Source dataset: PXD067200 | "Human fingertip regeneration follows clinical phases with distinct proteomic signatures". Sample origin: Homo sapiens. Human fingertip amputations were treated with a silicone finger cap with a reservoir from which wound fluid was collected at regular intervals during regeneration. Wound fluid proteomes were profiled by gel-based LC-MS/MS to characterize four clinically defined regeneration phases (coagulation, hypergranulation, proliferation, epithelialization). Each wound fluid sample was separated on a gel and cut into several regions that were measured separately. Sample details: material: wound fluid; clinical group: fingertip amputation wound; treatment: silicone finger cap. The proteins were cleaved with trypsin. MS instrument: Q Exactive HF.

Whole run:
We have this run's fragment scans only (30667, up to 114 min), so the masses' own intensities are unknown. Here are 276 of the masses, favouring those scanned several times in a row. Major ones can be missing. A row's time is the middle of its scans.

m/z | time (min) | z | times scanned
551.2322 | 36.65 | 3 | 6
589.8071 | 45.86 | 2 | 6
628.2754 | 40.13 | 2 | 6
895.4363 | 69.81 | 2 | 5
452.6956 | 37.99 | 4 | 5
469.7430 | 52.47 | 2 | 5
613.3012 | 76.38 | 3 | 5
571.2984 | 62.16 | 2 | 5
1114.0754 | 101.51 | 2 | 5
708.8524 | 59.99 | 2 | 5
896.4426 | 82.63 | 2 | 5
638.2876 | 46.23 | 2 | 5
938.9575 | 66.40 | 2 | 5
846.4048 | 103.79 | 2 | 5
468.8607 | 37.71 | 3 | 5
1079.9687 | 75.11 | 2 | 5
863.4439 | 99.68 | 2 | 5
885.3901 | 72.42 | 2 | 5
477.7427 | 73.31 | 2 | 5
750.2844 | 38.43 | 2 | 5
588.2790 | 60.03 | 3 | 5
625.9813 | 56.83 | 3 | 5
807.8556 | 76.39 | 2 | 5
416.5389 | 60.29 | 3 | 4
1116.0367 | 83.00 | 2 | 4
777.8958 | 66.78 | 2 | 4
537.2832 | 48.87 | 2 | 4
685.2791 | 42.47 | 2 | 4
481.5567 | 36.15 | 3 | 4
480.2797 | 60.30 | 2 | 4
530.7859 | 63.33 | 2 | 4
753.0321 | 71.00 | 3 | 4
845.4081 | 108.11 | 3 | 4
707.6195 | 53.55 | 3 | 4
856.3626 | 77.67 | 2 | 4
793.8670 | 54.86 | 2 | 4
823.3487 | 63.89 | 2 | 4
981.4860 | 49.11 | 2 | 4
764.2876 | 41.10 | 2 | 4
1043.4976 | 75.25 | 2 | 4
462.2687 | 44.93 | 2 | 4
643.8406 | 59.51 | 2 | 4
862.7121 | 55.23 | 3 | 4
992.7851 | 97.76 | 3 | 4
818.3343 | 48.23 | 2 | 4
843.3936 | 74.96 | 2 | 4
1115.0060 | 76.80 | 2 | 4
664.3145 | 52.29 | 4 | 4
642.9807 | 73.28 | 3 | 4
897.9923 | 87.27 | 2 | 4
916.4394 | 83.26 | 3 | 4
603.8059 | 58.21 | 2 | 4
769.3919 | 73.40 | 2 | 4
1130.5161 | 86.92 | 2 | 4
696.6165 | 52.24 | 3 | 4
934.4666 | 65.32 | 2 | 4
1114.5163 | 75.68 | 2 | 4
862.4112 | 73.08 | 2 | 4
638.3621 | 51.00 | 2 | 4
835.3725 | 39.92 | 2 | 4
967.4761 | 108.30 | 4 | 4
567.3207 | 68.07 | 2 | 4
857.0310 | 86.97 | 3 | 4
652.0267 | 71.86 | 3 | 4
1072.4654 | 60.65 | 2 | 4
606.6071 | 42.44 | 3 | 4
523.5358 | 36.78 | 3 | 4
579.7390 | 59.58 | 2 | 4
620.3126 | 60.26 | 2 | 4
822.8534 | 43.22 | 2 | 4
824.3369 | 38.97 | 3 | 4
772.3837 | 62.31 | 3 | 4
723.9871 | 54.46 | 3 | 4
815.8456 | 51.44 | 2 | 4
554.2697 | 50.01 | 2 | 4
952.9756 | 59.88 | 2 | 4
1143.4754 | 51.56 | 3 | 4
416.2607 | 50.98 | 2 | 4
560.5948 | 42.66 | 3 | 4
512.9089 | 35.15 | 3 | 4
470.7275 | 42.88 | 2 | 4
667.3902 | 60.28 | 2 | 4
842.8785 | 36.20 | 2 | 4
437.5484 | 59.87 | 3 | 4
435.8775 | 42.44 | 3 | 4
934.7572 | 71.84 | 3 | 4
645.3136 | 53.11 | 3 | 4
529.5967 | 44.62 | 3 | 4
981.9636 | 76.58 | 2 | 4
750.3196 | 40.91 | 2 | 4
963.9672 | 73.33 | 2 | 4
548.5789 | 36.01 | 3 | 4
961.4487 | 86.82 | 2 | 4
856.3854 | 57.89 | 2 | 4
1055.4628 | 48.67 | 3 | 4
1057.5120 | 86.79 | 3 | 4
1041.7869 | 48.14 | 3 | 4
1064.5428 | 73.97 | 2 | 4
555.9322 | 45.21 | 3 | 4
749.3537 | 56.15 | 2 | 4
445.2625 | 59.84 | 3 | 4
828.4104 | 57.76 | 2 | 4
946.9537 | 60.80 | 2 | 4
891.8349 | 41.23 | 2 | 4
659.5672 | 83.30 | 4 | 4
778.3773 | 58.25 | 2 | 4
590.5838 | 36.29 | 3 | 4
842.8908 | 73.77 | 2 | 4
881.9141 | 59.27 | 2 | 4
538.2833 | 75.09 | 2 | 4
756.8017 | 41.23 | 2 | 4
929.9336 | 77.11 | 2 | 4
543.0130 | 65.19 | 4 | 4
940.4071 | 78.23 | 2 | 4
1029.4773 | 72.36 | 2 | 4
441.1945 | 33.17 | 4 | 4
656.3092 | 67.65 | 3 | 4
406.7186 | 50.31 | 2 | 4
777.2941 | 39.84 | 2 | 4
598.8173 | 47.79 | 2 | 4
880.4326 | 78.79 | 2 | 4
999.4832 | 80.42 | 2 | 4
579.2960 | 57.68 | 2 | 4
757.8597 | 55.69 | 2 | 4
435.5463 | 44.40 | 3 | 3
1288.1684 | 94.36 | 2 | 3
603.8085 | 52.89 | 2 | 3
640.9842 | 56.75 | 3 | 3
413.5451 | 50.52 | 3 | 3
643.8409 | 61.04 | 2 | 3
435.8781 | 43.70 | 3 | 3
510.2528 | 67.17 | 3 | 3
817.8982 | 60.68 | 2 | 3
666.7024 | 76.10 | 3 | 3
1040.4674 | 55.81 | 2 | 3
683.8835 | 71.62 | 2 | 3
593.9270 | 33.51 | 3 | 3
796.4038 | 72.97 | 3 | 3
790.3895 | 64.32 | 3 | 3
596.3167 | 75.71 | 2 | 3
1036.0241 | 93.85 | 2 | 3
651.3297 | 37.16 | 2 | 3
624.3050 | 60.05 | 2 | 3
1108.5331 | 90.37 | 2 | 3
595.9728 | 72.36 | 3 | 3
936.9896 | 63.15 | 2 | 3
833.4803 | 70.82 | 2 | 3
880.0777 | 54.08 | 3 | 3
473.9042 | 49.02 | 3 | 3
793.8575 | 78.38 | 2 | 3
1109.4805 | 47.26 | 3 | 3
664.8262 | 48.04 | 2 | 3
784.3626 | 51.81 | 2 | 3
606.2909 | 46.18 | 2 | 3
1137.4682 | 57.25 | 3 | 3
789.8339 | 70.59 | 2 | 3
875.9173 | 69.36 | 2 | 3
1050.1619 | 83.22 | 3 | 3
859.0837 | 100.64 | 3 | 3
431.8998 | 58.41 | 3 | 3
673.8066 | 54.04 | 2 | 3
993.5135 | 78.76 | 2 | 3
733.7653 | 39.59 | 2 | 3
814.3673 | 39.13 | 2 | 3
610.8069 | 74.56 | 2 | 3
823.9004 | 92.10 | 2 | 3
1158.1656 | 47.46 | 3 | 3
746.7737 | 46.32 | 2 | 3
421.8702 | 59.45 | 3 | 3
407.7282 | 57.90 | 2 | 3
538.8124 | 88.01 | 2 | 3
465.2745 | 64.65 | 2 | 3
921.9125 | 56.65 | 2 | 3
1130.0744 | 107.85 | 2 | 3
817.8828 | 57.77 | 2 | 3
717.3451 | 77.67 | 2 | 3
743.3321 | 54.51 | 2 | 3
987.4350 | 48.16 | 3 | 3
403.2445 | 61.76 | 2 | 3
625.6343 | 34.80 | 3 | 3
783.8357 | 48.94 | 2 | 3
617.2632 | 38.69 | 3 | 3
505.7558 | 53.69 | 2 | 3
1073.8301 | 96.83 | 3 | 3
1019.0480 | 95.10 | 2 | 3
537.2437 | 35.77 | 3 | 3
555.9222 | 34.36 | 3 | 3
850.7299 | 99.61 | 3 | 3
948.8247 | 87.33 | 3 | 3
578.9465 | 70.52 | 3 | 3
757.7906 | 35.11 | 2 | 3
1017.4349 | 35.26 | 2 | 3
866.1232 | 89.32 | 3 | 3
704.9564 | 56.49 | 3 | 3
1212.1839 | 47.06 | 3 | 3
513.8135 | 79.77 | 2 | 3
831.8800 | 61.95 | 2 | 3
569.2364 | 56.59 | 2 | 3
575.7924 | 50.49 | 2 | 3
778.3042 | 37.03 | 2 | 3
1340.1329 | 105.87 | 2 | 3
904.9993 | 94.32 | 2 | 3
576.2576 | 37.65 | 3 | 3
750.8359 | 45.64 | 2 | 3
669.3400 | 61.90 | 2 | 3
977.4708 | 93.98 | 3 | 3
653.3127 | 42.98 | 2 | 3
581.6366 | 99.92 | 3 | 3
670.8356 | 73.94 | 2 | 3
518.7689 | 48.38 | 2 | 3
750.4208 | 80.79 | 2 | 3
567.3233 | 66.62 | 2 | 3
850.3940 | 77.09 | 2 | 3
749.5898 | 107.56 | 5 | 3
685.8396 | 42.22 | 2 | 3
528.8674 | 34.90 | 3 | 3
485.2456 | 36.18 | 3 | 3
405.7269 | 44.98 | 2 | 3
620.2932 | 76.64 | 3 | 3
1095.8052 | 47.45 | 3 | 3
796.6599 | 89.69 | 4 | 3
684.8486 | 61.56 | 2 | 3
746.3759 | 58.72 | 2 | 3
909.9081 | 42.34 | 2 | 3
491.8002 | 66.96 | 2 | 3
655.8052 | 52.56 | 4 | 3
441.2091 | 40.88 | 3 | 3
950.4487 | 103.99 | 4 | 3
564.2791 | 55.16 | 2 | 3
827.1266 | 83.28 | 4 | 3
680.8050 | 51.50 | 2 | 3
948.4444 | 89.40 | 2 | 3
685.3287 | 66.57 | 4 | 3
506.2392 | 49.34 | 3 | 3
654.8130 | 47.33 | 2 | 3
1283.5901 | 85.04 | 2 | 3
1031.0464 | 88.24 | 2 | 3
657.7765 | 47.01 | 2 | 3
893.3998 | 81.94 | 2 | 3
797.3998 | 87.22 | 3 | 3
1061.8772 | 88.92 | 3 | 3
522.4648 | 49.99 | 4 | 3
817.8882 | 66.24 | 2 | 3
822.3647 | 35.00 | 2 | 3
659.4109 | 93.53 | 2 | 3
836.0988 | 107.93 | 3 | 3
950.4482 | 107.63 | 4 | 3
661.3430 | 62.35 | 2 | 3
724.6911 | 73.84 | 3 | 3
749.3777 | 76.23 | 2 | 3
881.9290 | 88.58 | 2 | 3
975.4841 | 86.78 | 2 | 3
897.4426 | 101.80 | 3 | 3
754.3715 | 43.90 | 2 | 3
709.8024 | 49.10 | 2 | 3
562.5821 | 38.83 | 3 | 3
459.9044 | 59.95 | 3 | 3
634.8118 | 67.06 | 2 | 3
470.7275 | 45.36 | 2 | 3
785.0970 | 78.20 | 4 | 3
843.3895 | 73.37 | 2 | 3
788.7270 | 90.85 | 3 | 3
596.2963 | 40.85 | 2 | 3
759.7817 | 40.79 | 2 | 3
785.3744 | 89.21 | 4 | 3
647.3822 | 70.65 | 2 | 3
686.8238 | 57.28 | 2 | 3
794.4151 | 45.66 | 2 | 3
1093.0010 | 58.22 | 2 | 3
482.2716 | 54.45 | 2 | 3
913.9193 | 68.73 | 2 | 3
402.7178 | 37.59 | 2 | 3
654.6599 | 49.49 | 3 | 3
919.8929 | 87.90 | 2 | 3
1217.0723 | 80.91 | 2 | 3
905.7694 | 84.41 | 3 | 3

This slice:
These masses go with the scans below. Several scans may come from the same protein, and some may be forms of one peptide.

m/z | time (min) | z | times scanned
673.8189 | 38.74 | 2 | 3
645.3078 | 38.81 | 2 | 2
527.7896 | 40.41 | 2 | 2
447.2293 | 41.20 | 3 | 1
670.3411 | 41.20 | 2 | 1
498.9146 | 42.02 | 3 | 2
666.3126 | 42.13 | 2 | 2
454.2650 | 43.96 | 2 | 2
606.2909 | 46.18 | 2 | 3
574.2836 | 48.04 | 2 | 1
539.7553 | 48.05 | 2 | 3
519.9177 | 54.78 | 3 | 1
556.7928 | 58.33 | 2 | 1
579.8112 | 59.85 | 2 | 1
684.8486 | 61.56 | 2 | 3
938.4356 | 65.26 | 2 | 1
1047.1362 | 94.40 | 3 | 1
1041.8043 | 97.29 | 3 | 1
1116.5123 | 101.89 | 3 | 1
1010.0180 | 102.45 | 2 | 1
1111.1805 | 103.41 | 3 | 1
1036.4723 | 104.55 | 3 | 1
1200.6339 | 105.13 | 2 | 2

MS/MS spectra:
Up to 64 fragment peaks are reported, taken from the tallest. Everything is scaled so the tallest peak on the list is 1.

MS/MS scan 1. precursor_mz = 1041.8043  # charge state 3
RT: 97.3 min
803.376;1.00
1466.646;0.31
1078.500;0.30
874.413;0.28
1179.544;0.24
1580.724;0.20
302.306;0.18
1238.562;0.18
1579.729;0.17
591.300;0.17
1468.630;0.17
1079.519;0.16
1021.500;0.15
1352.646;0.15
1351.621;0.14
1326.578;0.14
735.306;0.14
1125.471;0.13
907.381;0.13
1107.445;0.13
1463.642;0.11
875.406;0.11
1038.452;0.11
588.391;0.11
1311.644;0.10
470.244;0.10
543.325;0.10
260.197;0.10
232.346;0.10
Matched peaks: y2 +LK 260.197, y5 +TDD 591.300, y7 +PD 803.376, y8 +A 874.413, y9 +F 1021.500, y10 +G 1078.500, y11 +T 1179.544, y12 +M[Oxidation] 1326.578, b6 735.306, b8 +AT 907.381, b10 +MS 1125.471, b11 +I 1238.562, b12 +L 1351.621, b13 +D 1466.646, b14 +I 1579.729, b10-H2O 1107.445, b14 13C 1580.724
First choice: YRGDQDATMSILDISMM[Oxidation]TGFAPDTDDLK - tentative, 55% or YRGDQDATMSILDISM[Oxidation]MTGFAPDTDDLK - tentative, 45%

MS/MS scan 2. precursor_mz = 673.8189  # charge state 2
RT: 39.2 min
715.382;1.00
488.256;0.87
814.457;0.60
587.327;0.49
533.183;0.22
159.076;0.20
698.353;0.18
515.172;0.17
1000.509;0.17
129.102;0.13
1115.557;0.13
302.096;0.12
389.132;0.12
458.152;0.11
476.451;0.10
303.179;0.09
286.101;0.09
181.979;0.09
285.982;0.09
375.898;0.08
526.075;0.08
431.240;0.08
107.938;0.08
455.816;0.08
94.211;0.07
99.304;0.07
Matched peaks: y2 +QR 303.179, y3 +Q 431.240, y4 +G 488.256, y5 +V 587.327, y6 +Q 715.382, y7 +V 814.457, y8 +E[Carbamidomethyl] 1000.509, y9 +D 1115.557, b5 533.183, y6-NH3 698.353, b5-H2O 515.172, internal DE[Carbamidomethyl] 302.096, internal SDE[Carbamidomethyl] 389.132
First choice: SGSDE[Carbamidomethyl]VQVGQQR - fair, 70%

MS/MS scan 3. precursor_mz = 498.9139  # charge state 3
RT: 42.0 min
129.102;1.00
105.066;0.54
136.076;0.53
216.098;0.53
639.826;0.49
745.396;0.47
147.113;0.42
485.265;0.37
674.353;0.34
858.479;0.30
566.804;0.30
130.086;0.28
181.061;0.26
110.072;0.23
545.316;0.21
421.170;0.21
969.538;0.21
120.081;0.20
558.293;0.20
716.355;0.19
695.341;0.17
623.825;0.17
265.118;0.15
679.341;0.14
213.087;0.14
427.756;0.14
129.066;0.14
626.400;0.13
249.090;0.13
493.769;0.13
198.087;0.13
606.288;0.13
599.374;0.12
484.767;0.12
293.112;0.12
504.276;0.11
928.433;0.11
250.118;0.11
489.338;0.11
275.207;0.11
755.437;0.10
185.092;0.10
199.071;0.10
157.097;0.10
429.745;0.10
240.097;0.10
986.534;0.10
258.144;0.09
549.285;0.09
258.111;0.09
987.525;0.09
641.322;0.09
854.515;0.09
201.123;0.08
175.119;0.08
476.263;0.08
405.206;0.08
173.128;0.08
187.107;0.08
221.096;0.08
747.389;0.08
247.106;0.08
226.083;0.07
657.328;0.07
Matched peaks: y1 +K 147.113, y2 +K 275.207, y4 +TI 489.338, y5 +H 626.400, y6 +E 755.437, y7 +V 854.515, y7++ 427.756, y8 +D 969.538, y8++ 485.265, y9++ +Y 566.804, y10++ +N 623.825, y11++ +T 674.353, b2 +M[Oxidation]T 249.090, y1-H2O 129.102, y1-NH3 130.086, y8-H2O++ 476.263, y9-NH3++ 558.293, b2-CH4SO 185.092, a2 221.096, imm(H) 110.072, imm(Y) 136.076
First choice: M[Oxidation]TNYDVEHTIKK - firm, 99%
Probable second peptide in the scan: SQYEQLAEQNRK/3 at m/z 498.58, with b2 216.098, y4 545.316, y6 745.396, y7 858.479, y8 986.534

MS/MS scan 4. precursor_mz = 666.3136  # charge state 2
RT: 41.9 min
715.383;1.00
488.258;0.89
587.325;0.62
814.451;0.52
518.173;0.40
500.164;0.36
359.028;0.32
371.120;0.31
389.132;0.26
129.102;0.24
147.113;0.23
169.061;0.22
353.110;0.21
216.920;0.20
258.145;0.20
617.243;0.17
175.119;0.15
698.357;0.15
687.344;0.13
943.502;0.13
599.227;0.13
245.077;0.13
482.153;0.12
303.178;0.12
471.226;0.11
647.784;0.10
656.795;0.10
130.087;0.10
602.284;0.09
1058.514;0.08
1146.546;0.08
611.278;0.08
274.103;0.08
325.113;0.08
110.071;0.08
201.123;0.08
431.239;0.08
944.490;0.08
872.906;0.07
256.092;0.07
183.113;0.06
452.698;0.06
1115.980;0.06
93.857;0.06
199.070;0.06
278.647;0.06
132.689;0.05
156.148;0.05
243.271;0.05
Matched peaks: y1 +R 175.119, y2 +Q 303.178, y3 +Q 431.239, y4 +G 488.258, y5 +V 587.325, y6 +Q 715.383, y7 +V 814.451, y8 +E 943.502, y9 +D 1058.514, b3 +[Acetyl]-SGS 274.103, b4 +D 389.132, b5 +E 518.173, b6 +V 617.243, y4-NH3 471.226, y6-NH3 698.357, b2-H2O 169.061, b3-H2O 256.092, b4-H2O 371.120, b5-H2O 500.164, b6-H2O 599.227, internal DE 245.077
First choice: [Acetyl]-SGSDEVQVGQQR - good, 90%

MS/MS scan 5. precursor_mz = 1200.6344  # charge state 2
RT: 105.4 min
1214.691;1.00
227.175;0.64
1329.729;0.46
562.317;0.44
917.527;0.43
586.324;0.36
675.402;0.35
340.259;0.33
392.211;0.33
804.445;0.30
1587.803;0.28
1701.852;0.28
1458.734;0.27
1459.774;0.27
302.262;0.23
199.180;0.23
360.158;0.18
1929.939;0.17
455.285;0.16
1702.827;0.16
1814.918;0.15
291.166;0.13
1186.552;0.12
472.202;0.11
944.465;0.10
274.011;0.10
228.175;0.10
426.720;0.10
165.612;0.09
Matched peaks: y3 +GSK 291.166, y4 +T 392.211, y6 +GI 562.317, y7 +L 675.402, y8 +E 804.445, y9 +L 917.527, y12 +PTV 1214.691, y13 +D 1329.729, y15 +EE 1587.803, y16 +N 1701.852, y17 +L 1814.918, y18 +D 1929.939, b2 +IL 227.175, b3 +L 340.259, b5 +MD 586.324, b10 1186.552, a2 199.180, internal LMD 360.158, internal VLEL 455.285, internal DLNE 472.202
First choice: ILLMDLNEEDPTVLELGITGSK - firm, 99%

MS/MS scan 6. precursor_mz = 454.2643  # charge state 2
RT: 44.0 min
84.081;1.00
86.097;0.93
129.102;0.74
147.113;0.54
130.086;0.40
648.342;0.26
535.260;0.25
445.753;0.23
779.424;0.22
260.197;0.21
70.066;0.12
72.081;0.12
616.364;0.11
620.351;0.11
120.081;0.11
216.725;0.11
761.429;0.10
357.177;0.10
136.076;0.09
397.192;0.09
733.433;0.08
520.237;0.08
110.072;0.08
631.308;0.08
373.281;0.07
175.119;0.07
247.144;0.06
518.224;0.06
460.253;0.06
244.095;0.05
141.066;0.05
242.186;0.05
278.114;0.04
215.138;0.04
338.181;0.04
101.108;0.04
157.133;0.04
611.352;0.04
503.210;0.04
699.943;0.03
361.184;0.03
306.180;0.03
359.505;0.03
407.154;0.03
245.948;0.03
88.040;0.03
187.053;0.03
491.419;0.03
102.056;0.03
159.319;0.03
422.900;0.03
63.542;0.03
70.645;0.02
Matched peaks: y1 +K 147.113, y2 +L 260.197, y3 +L 373.281, y5 +NE 616.364, y6 +Y 779.424, b4 535.260, b5 +L 648.342, b6 +L 761.429, y1-H2O 129.102, y1-NH3 130.086, y2-H2O 242.186, b4-NH3 518.224, b5-NH3 631.308, a1 101.108, precursor-NH3++ 445.753, internal NE 244.095, internal YN 278.114, internal NEL 357.177, internal YNE 407.154, internal YNEL 520.237, imm(K-NH3) 84.081, imm(L/I) 86.097, imm(E) 102.056, imm(Y) 136.076
First choice: KYNELLK - fair, 75%

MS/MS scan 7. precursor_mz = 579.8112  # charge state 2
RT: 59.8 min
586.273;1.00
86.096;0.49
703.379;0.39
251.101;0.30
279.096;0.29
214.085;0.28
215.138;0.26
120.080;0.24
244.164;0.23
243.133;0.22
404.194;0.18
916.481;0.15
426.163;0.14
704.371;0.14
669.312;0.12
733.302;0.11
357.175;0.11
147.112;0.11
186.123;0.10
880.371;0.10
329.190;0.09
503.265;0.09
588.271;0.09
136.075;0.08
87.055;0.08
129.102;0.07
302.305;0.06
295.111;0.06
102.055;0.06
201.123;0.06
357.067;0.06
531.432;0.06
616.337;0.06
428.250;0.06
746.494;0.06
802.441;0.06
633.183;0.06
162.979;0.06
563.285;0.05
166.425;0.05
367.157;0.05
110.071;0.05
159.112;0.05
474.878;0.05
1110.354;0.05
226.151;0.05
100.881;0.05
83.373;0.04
Matched peaks: y1 +K 147.112, y2 +P 244.164, y3 +C[Carbamidomethyl] 404.194, y4 +V 503.265, y5 +L 616.337, y6 +S 703.379, y7 +V 802.441, y8 +N 916.481, b2 +LE 243.133, b3 +N 357.175, y1-H2O 129.102, a2 215.138, imm(L/I) 86.096, imm(N) 87.055, imm(E) 102.055
First choice: LENVSLVC[Carbamidomethyl]PK - firm, 99%

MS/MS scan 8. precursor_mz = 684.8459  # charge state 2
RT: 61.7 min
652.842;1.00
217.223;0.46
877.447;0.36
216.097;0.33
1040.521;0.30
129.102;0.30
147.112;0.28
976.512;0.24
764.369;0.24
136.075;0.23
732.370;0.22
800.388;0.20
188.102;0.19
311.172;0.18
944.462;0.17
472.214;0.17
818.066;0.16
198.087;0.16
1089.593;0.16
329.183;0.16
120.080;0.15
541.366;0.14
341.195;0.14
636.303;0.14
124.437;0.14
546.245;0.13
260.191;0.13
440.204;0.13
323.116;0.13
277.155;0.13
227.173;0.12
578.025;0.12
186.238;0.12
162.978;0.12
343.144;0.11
Matched peaks: y1 +K 147.112, y5 636.303, y6 +Q 764.369, y7 +L 877.447, y8 +Y 1040.521, b2 +NT 216.097, b3 +L 329.183, y1-H2O 129.102, y8-CH4SO 976.512, y9-CH4SO 1089.593, b2-H2O 198.087, b3-H2O 311.172, a2 188.102, imm(Y) 136.075
First choice: NTLYLQM[Oxidation]NS[Formyl]LK - good, 85%

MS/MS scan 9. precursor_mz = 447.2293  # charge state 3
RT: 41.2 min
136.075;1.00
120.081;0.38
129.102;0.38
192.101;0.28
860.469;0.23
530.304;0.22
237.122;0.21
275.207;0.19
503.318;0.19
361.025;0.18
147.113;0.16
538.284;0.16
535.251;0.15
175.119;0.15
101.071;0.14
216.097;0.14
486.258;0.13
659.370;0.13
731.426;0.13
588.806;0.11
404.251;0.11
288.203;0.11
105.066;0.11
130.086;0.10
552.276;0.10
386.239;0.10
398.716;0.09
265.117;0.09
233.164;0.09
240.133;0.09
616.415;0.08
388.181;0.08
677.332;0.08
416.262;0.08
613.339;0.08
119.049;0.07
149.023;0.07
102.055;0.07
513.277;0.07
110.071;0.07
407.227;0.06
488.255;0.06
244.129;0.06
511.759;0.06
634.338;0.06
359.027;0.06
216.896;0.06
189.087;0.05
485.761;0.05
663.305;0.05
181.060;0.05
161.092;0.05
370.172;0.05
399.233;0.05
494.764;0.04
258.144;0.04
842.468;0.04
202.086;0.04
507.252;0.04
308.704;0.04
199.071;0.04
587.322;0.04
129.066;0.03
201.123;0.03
Matched peaks: y1 +K 147.113, y2 +K 275.207, y3 +E 404.251, y4 +V 503.318, y5++ +L 308.704, y6 +D 731.426, y7 +E 860.469, y8++ +Q 494.764, y9++ +S 538.284, y10++ +T 588.806, b2 +YT 265.117, y1-H2O 129.102, y1-NH3 130.086, y3-H2O 386.239, y7-H2O 842.468, y8-H2O++ 485.761, y8-NH3++ 486.258, a2 237.122, internal TS-CO 161.092, internal TS 189.087, internal SQ 216.097, internal EK-H2O 240.133, internal EK 258.144, imm(Q) 101.071, imm(E) 102.055, imm(Y) 136.075
First choice: YTSQEDLVEKK - firm, 99%

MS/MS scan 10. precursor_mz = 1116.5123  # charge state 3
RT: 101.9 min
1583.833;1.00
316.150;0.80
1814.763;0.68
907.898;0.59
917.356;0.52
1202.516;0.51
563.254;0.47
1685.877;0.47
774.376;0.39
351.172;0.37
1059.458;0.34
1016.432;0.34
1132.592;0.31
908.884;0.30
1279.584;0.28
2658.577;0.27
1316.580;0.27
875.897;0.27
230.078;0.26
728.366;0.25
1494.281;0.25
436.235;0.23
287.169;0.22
Matched peaks: y3 +GM[Oxidation]K 351.172, y5 +PN[Deamidated] 563.254, y8 +GC[Carbamidomethyl]H 917.356, y9 +V 1016.432, y10 +W 1202.516, y16 1814.763, y16++ 907.898, b3 +SLD 316.150, y16-CH4SO++ 875.897, b7-NH3 774.376, internal DN 230.078
First choice: SLDFNTLVDNISVDPETGDLWVGC[Carbamidomethyl]HPN[Deamidated]GM[Oxidation]K - tentative, 60%

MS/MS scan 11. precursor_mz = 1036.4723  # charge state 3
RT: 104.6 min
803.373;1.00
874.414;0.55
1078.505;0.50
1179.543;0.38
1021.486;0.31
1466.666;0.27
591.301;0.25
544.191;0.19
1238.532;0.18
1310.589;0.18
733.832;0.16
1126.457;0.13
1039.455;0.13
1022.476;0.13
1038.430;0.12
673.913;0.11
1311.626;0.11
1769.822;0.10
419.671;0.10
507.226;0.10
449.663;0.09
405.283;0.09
Matched peaks: y5 591.301, y7 +PD 803.373, y8 +A 874.414, y9 +F 1021.486, y10 +G 1078.505, y11 +T 1179.543, y12 +M 1310.589, b9 1038.430, b11 +SI 1238.532, b13 +LD 1466.666, b13++ 733.832, internal PDTDD 544.191
First choice: YRGDQDATMSILDISMMTGFAPDTDDLK - good, 90%

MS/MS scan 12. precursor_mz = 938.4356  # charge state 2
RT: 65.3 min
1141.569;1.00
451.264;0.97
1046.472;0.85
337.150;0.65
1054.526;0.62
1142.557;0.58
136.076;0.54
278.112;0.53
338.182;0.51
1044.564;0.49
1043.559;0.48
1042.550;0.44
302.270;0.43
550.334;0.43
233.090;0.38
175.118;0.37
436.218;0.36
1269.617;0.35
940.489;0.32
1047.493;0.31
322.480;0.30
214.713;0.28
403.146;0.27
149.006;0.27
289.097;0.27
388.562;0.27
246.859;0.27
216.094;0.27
Matched peaks: y1 +R 175.118, y2 +Y 338.182, y3 +L 451.264, y4 +V 550.334, y7 +N[Deamidated]QF 940.489, y8 +N 1054.526, y9 +S 1141.569, y10 +Q 1269.617, b2 +YN 278.112, a3 337.150, imm(Y) 136.076
First choice: YNSQNQSNN[Deamidated]QFVLYR - fair, 70% or YNSQNQSNNQ[Deamidated]FVLYR - speculative, 25%

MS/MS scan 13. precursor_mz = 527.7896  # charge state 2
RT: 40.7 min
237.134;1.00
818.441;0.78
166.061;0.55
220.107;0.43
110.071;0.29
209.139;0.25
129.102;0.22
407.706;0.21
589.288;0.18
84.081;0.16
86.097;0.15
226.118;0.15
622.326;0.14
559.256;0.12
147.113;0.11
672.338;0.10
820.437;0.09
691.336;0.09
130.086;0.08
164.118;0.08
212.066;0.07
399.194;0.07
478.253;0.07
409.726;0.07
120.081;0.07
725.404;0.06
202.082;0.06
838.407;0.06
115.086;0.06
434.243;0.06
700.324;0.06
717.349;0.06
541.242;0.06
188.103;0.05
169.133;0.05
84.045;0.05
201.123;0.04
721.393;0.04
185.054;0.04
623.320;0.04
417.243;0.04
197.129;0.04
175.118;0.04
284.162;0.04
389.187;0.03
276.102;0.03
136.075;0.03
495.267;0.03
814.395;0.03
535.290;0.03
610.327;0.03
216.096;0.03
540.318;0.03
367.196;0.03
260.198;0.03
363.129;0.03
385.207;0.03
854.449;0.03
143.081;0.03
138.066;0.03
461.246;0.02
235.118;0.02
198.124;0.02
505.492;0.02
Matched peaks: y1 +K 147.113, y3 +M[Carbamidomethyl]V 434.243, y4 +T 535.290, y5 +S 622.326, y6 +V 721.393, y7 +P 818.441, y7++ 409.726, y8++ +H 478.253, b2 +VH 237.134, y1-H2O 129.102, y1-NH3 130.086, a2 209.139, internal PV-CO 169.133, internal PV 197.129, internal HP 235.118, internal PVS 284.162, internal PVST 385.207, internal TM[Carbamidomethyl]V 389.187, internal PVSTM[Carbamidomethyl]V 672.338, imm(K-NH3) 84.081, imm(H) 110.071
First choice: VHPVSTM[Carbamidomethyl]VK - fair, 75%

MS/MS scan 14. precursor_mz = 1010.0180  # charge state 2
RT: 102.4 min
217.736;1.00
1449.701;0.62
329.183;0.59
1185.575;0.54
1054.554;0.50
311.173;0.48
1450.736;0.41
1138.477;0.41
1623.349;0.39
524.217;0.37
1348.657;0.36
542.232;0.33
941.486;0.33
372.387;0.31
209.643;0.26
Matched peaks: y7 941.486, y8 +I 1054.554, y9 +M 1185.575, y10 +Y 1348.657, y11 +T 1449.701, b3 +LSQ 329.183, b3-H2O 311.173, internal QTYM 524.217
First choice: LSQLQTYMIQFDQYIK - good, 90%

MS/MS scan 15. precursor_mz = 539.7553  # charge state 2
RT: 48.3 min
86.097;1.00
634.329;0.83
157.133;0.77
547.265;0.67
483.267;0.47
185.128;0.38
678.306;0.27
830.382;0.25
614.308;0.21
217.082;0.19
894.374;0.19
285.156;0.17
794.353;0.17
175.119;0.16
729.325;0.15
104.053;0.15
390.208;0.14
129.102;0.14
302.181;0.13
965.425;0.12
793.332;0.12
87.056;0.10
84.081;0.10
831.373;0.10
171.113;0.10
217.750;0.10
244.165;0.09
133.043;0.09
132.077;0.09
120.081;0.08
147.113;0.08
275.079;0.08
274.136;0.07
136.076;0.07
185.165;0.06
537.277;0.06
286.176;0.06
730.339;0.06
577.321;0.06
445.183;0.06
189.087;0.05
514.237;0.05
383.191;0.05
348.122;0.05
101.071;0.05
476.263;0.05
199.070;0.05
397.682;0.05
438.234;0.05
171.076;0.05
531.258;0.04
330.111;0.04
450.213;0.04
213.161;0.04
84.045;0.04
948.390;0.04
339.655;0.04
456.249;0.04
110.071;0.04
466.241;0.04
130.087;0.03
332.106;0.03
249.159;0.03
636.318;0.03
Matched peaks: y1 +R 175.119, y3 +QM[Oxidation] 450.213, y4 +P 547.265, y4++ 274.136, y5 +M 678.306, y5++ 339.655, y6 +D 793.332, y7 +T 894.374, b2 +AL 185.128, b3 +T 286.176, y4-CH4SO 483.267, y5-CH4SO 614.308, y7-CH4SO 830.382, b4-H2O 383.191, b5-H2O 514.237, a2 157.133, internal TD-CO 189.087, internal TD-H2O 199.070, internal TD 217.082, internal TDM-H2O 330.111, internal TDM 348.122, imm(Q-NH3) 84.045, imm(L/I) 86.097, imm(Q) 101.071, imm(M) 104.053
First choice: ALTDMPQM[Oxidation]R - fair, 70%

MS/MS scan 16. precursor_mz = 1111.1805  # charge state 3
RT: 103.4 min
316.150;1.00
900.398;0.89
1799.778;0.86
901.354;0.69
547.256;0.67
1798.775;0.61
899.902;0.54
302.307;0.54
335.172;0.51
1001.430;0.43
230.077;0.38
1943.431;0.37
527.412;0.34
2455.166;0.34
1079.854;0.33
Matched peaks: y3 +GMK 335.172, y5 +PN[Deamidated] 547.256, y8 +GC[Carbamidomethyl]H 901.354, y16 1798.775, y16++ 899.902, b3 +SLD 316.150, internal DN 230.077, y16++ 13C 900.398, y16 13C 1799.778
First choice: SLDFNTLVDNISVDPETGDLWVGC[Carbamidomethyl]HPN[Deamidated]GMK - tentative, 60%

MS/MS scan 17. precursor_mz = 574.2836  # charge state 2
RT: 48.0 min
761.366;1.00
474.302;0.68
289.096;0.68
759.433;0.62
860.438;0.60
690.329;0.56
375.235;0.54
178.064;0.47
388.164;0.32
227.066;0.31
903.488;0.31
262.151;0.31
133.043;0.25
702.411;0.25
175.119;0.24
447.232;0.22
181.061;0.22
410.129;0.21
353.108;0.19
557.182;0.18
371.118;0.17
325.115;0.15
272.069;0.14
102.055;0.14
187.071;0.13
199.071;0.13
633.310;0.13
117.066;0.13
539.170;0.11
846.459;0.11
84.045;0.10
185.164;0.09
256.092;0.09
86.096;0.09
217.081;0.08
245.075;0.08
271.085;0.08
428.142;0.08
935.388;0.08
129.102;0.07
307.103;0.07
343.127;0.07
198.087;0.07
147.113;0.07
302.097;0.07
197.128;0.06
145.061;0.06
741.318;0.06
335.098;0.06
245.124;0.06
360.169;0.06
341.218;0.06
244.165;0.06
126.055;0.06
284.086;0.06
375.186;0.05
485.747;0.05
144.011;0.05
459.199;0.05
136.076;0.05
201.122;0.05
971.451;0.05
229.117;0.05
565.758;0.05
Matched peaks: y1 +R 175.119, y2 +S 262.151, y3 +L 375.235, y4 +V 474.302, y6 +EV 702.411, y7 +G 759.433, y8 +S 846.459, y9 +G 903.488, b2 +ED 245.075, b3 +G 302.097, y2-NH3 245.124, b2-H2O 227.066, b3-H2O 284.086, b4-H2O 371.118, b5-H2O 428.142, b6-H2O 557.182, a1 102.055, a2 217.081, imm(E-H2O) 84.045, imm(L/I) 86.096
First choice: EDGSGEVVLSR - firm, 99%

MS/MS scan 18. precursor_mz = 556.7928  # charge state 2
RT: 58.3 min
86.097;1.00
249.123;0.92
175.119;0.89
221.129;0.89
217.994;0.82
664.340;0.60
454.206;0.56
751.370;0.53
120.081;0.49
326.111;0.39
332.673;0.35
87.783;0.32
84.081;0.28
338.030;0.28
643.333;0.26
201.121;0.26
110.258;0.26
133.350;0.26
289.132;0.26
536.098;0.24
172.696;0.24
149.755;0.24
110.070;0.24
Matched peaks: y1 +R 175.119, y2 +C[Trioxidation] 326.111, y3 +K 454.206, y5 +PI 664.340, y5++ 332.673, y6 +S 751.370, b2 +TF 249.123, a2 221.129, internal IS 201.121, imm(K-NH3) 84.081, imm(L/I) 86.097, imm(F) 120.081
First choice: TFISPIKC[Trioxidation]R - good, 90%

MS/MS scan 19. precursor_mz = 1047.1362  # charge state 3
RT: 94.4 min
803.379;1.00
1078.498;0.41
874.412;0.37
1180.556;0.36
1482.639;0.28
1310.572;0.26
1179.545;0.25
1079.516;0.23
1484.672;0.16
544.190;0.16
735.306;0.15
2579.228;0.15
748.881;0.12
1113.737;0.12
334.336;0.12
Relative to scan 11, this peptide measures about 31.99 Da heavier. Recurring here: scan 11's y7, y8, y10, y11 and y12.
Matched peaks: y7 803.379, y8 +A 874.412, y10 +GF 1078.498, y11 +T 1179.545, y12 +M 1310.572, b6 735.306, b13 1482.639, y11 13C 1180.556
First choice: YRGDQDATM[Oxidation]SILDISM[Oxidation]MTGFAPDTDDLK - fair, 80% or YRGDQDATM[Oxidation]SILDISMM[Oxidation]TGFAPDTDDLK - speculative, 5%

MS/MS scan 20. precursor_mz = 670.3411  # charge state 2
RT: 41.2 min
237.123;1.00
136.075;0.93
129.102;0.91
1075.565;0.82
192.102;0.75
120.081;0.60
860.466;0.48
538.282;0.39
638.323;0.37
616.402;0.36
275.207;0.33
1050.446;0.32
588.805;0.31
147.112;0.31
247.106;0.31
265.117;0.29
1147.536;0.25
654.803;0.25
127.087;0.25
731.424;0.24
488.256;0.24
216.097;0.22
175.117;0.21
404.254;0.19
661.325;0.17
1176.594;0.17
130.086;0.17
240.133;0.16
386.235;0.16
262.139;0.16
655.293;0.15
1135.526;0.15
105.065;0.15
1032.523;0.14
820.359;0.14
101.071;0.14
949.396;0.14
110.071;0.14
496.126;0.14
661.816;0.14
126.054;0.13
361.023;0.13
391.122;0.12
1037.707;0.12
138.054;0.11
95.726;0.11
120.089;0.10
The same neutral mass as scan 9, at another charge and at about the same time. The peaks in common include that scan's b2, y1, y2, y3, y6, y7, y9++ and y10++.
Matched peaks: y1 +K 147.112, y2 +K 275.207, y3 +E 404.254, y5 +LV 616.402, y6 +D 731.424, y7 +E 860.466, y9 +SQ 1075.565, y9++ 538.282, y10 +T 1176.594, y10++ 588.805, b2 +YT 265.117, y1-H2O 129.102, y1-NH3 130.086, y3-H2O 386.235, b2-H2O 247.106, a2 237.123, precursor-H2O++ 661.325, precursor-NH3++ 661.816, internal SQ 216.097, imm(Q) 101.071, imm(Y) 136.075
First choice: YTSQEDLVEKK - firm, 99%

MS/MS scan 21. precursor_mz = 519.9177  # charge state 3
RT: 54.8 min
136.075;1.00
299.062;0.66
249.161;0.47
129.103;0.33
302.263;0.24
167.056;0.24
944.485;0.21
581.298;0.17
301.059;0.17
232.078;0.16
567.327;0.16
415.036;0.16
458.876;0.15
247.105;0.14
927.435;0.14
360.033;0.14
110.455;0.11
Matched peaks: y4 567.327, y7 +DYV 944.485, b2 +AC[Carbamidomethyl] 232.078, imm(Y) 136.075
First choice: AC[Carbamidomethyl]EPGVDYVYKTR - fair, 75%

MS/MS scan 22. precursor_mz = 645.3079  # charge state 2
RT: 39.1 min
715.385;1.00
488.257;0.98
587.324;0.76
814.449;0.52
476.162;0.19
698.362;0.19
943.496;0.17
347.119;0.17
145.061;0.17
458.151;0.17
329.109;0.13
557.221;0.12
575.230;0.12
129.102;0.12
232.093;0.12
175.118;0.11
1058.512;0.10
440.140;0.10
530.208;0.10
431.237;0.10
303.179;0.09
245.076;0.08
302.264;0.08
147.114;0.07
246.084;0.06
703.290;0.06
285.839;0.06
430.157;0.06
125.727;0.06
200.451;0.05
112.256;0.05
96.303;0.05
Against scan 4, the neutral mass is about 42.01 Da lighter. The peaks in common include scan 4's y2, y3, y4, y5, y6, y7, y8 and y9. Shifted by that mass: that scan's b3 to 232.093, b4 to 347.119, b5 to 476.162, b6 to 575.230.
Matched peaks: y1 +R 175.118, y2 +Q 303.179, y3 +Q 431.237, y4 +G 488.257, y5 +V 587.324, y6 +Q 715.385, y7 +V 814.449, y8 +E 943.496, y9 +D 1058.512, b2 +SG 145.061, b3 +S 232.093, b4 +D 347.119, b5 +E 476.162, b6 +V 575.230, b7 +Q 703.290, y6-NH3 698.362, b4-H2O 329.109, b5-H2O 458.151, b6-H2O 557.221, internal DE 245.076
First choice: SGSDEVQVGQQR - firm, 99%

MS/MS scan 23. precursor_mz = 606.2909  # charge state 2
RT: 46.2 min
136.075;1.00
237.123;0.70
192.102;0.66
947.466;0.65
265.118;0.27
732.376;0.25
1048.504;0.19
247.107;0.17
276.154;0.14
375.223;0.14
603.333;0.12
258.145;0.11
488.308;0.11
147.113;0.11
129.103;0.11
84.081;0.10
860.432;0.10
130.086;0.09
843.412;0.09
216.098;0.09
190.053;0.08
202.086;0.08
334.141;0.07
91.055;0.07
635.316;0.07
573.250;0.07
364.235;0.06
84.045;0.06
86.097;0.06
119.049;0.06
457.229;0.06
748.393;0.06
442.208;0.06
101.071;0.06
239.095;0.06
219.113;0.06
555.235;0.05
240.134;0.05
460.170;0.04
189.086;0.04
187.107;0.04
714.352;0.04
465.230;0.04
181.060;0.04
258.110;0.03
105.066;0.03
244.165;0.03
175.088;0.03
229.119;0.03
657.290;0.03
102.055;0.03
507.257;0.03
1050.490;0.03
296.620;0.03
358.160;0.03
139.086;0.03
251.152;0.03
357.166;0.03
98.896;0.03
Relative to scan 9, the neutral mass is about 128.10 Da lighter. Recurring here: scan 9's b2 and y1. Shifted by that mass: scan 9's y3 to 276.154 (y2 here), y4 to 375.223 (y3 here), y6 to 603.333 (y5 here), y7 to 732.376 (y6 here).
Matched peaks: y1 +K 147.113, y2 +E 276.154, y3 +V 375.223, y4 +L 488.308, y5 +D 603.333, y6 +E 732.376, y7 +Q 860.432, y8 +S 947.466, y9 +T 1048.504, b2 +YT 265.118, y1-H2O 129.103, y1-NH3 130.086, y2-H2O 258.145, y7-NH3 843.412, y8-H2O++ 465.230, b2-H2O 247.107, b3-H2O 334.141, a2 237.123, internal TS 189.086, internal SQ 216.098, internal DL 229.119, internal QE 258.110, internal EDL 358.160, internal EDLV 457.229, internal SQED 460.170, imm(E-H2O) 84.045, imm(K-NH3) 84.081, imm(L/I) 86.097, imm(Q) 101.071, imm(E) 102.055, imm(Y) 136.075
First choice: YTSQEDLVEK - firm, 99%

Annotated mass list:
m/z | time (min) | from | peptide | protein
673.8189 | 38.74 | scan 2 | SGSDE[Carbamidomethyl]VQVGQQR (uncertain) | C3, if the peptide is right
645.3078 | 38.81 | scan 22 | SGSDEVQVGQQR | C3
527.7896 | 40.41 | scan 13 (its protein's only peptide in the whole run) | VHPVSTM[Carbamidomethyl]VK (uncertain) | LDHC, if the peptide is right (rests on one peptide)
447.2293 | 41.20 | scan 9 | YTSQEDLVEKK | CFI
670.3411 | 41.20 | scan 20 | YTSQEDLVEKK | CFI
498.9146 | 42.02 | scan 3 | M[Oxidation]TNYDVEHTIKK | ANXA6
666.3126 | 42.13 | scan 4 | [Acetyl]-SGSDEVQVGQQR | C3
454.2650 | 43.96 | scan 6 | KYNELLK (uncertain) | CLU, if the peptide is right
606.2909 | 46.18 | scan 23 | YTSQEDLVEK | CFI
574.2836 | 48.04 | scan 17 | EDGSGEVVLSR | C3
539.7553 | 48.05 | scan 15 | ALTDMPQM[Oxidation]R (uncertain) | FGA, if the peptide is right
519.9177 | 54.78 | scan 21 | AC[Carbamidomethyl]EPGVDYVYKTR (uncertain) | C3, if the peptide is right
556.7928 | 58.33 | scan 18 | TFISPIKC[Trioxidation]R | C3
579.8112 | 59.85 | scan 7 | LENVSLVC[Carbamidomethyl]PK | APOB
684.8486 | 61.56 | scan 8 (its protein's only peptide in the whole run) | NTLYLQM[Oxidation]NS[Formyl]LK | IGHV3-15 (rests on one peptide)
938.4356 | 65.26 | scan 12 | YNSQNQSNN[Deamidated]QFVLYR (site uncertain) | KNG1
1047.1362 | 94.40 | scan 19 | YRGDQDATM[Oxidation]SILDISM[Oxidation]MTGFAPDTDDLK (site uncertain) | C3
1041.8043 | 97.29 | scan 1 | YRGDQDATMSILDISMM[Oxidation]TGFAPDTDDLK (site uncertain) | C3
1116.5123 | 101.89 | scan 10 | SLDFNTLVDNISVDPETGDLWVGC[Carbamidomethyl]HPN[Deamidated]GM[Oxidation]K (uncertain) | PON1, if the peptide is right
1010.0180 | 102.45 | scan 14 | LSQLQTYMIQFDQYIK | APOB
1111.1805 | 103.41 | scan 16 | SLDFNTLVDNISVDPETGDLWVGC[Carbamidomethyl]HPN[Deamidated]GMK (uncertain) | PON1, if the peptide is right
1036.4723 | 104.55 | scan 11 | YRGDQDATMSILDISMMTGFAPDTDDLK | C3
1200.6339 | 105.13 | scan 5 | ILLMDLNEEDPTVLELGITGSK | PON1

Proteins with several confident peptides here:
- Scans 1, 4, 11, 17, 18, 19 and 22: 4 peptides of Complement C3 (C3, P01024). These scans cover residues 294-304, 1392-1419 and 1571-1591 of its 1663 residues. Scans 2 and 21 may belong here too.
- Scans 7 and 14: 2 peptides of Apolipoprotein B-100 (APOB, P04114). These scans cover residues 32-41 and 2171-2186 of its 4563 residues.
- Scans 9, 20 and 23: 2 peptides of Complement factor I (CFI, P05156). These scans cover residues 22-32 of its 583 residues.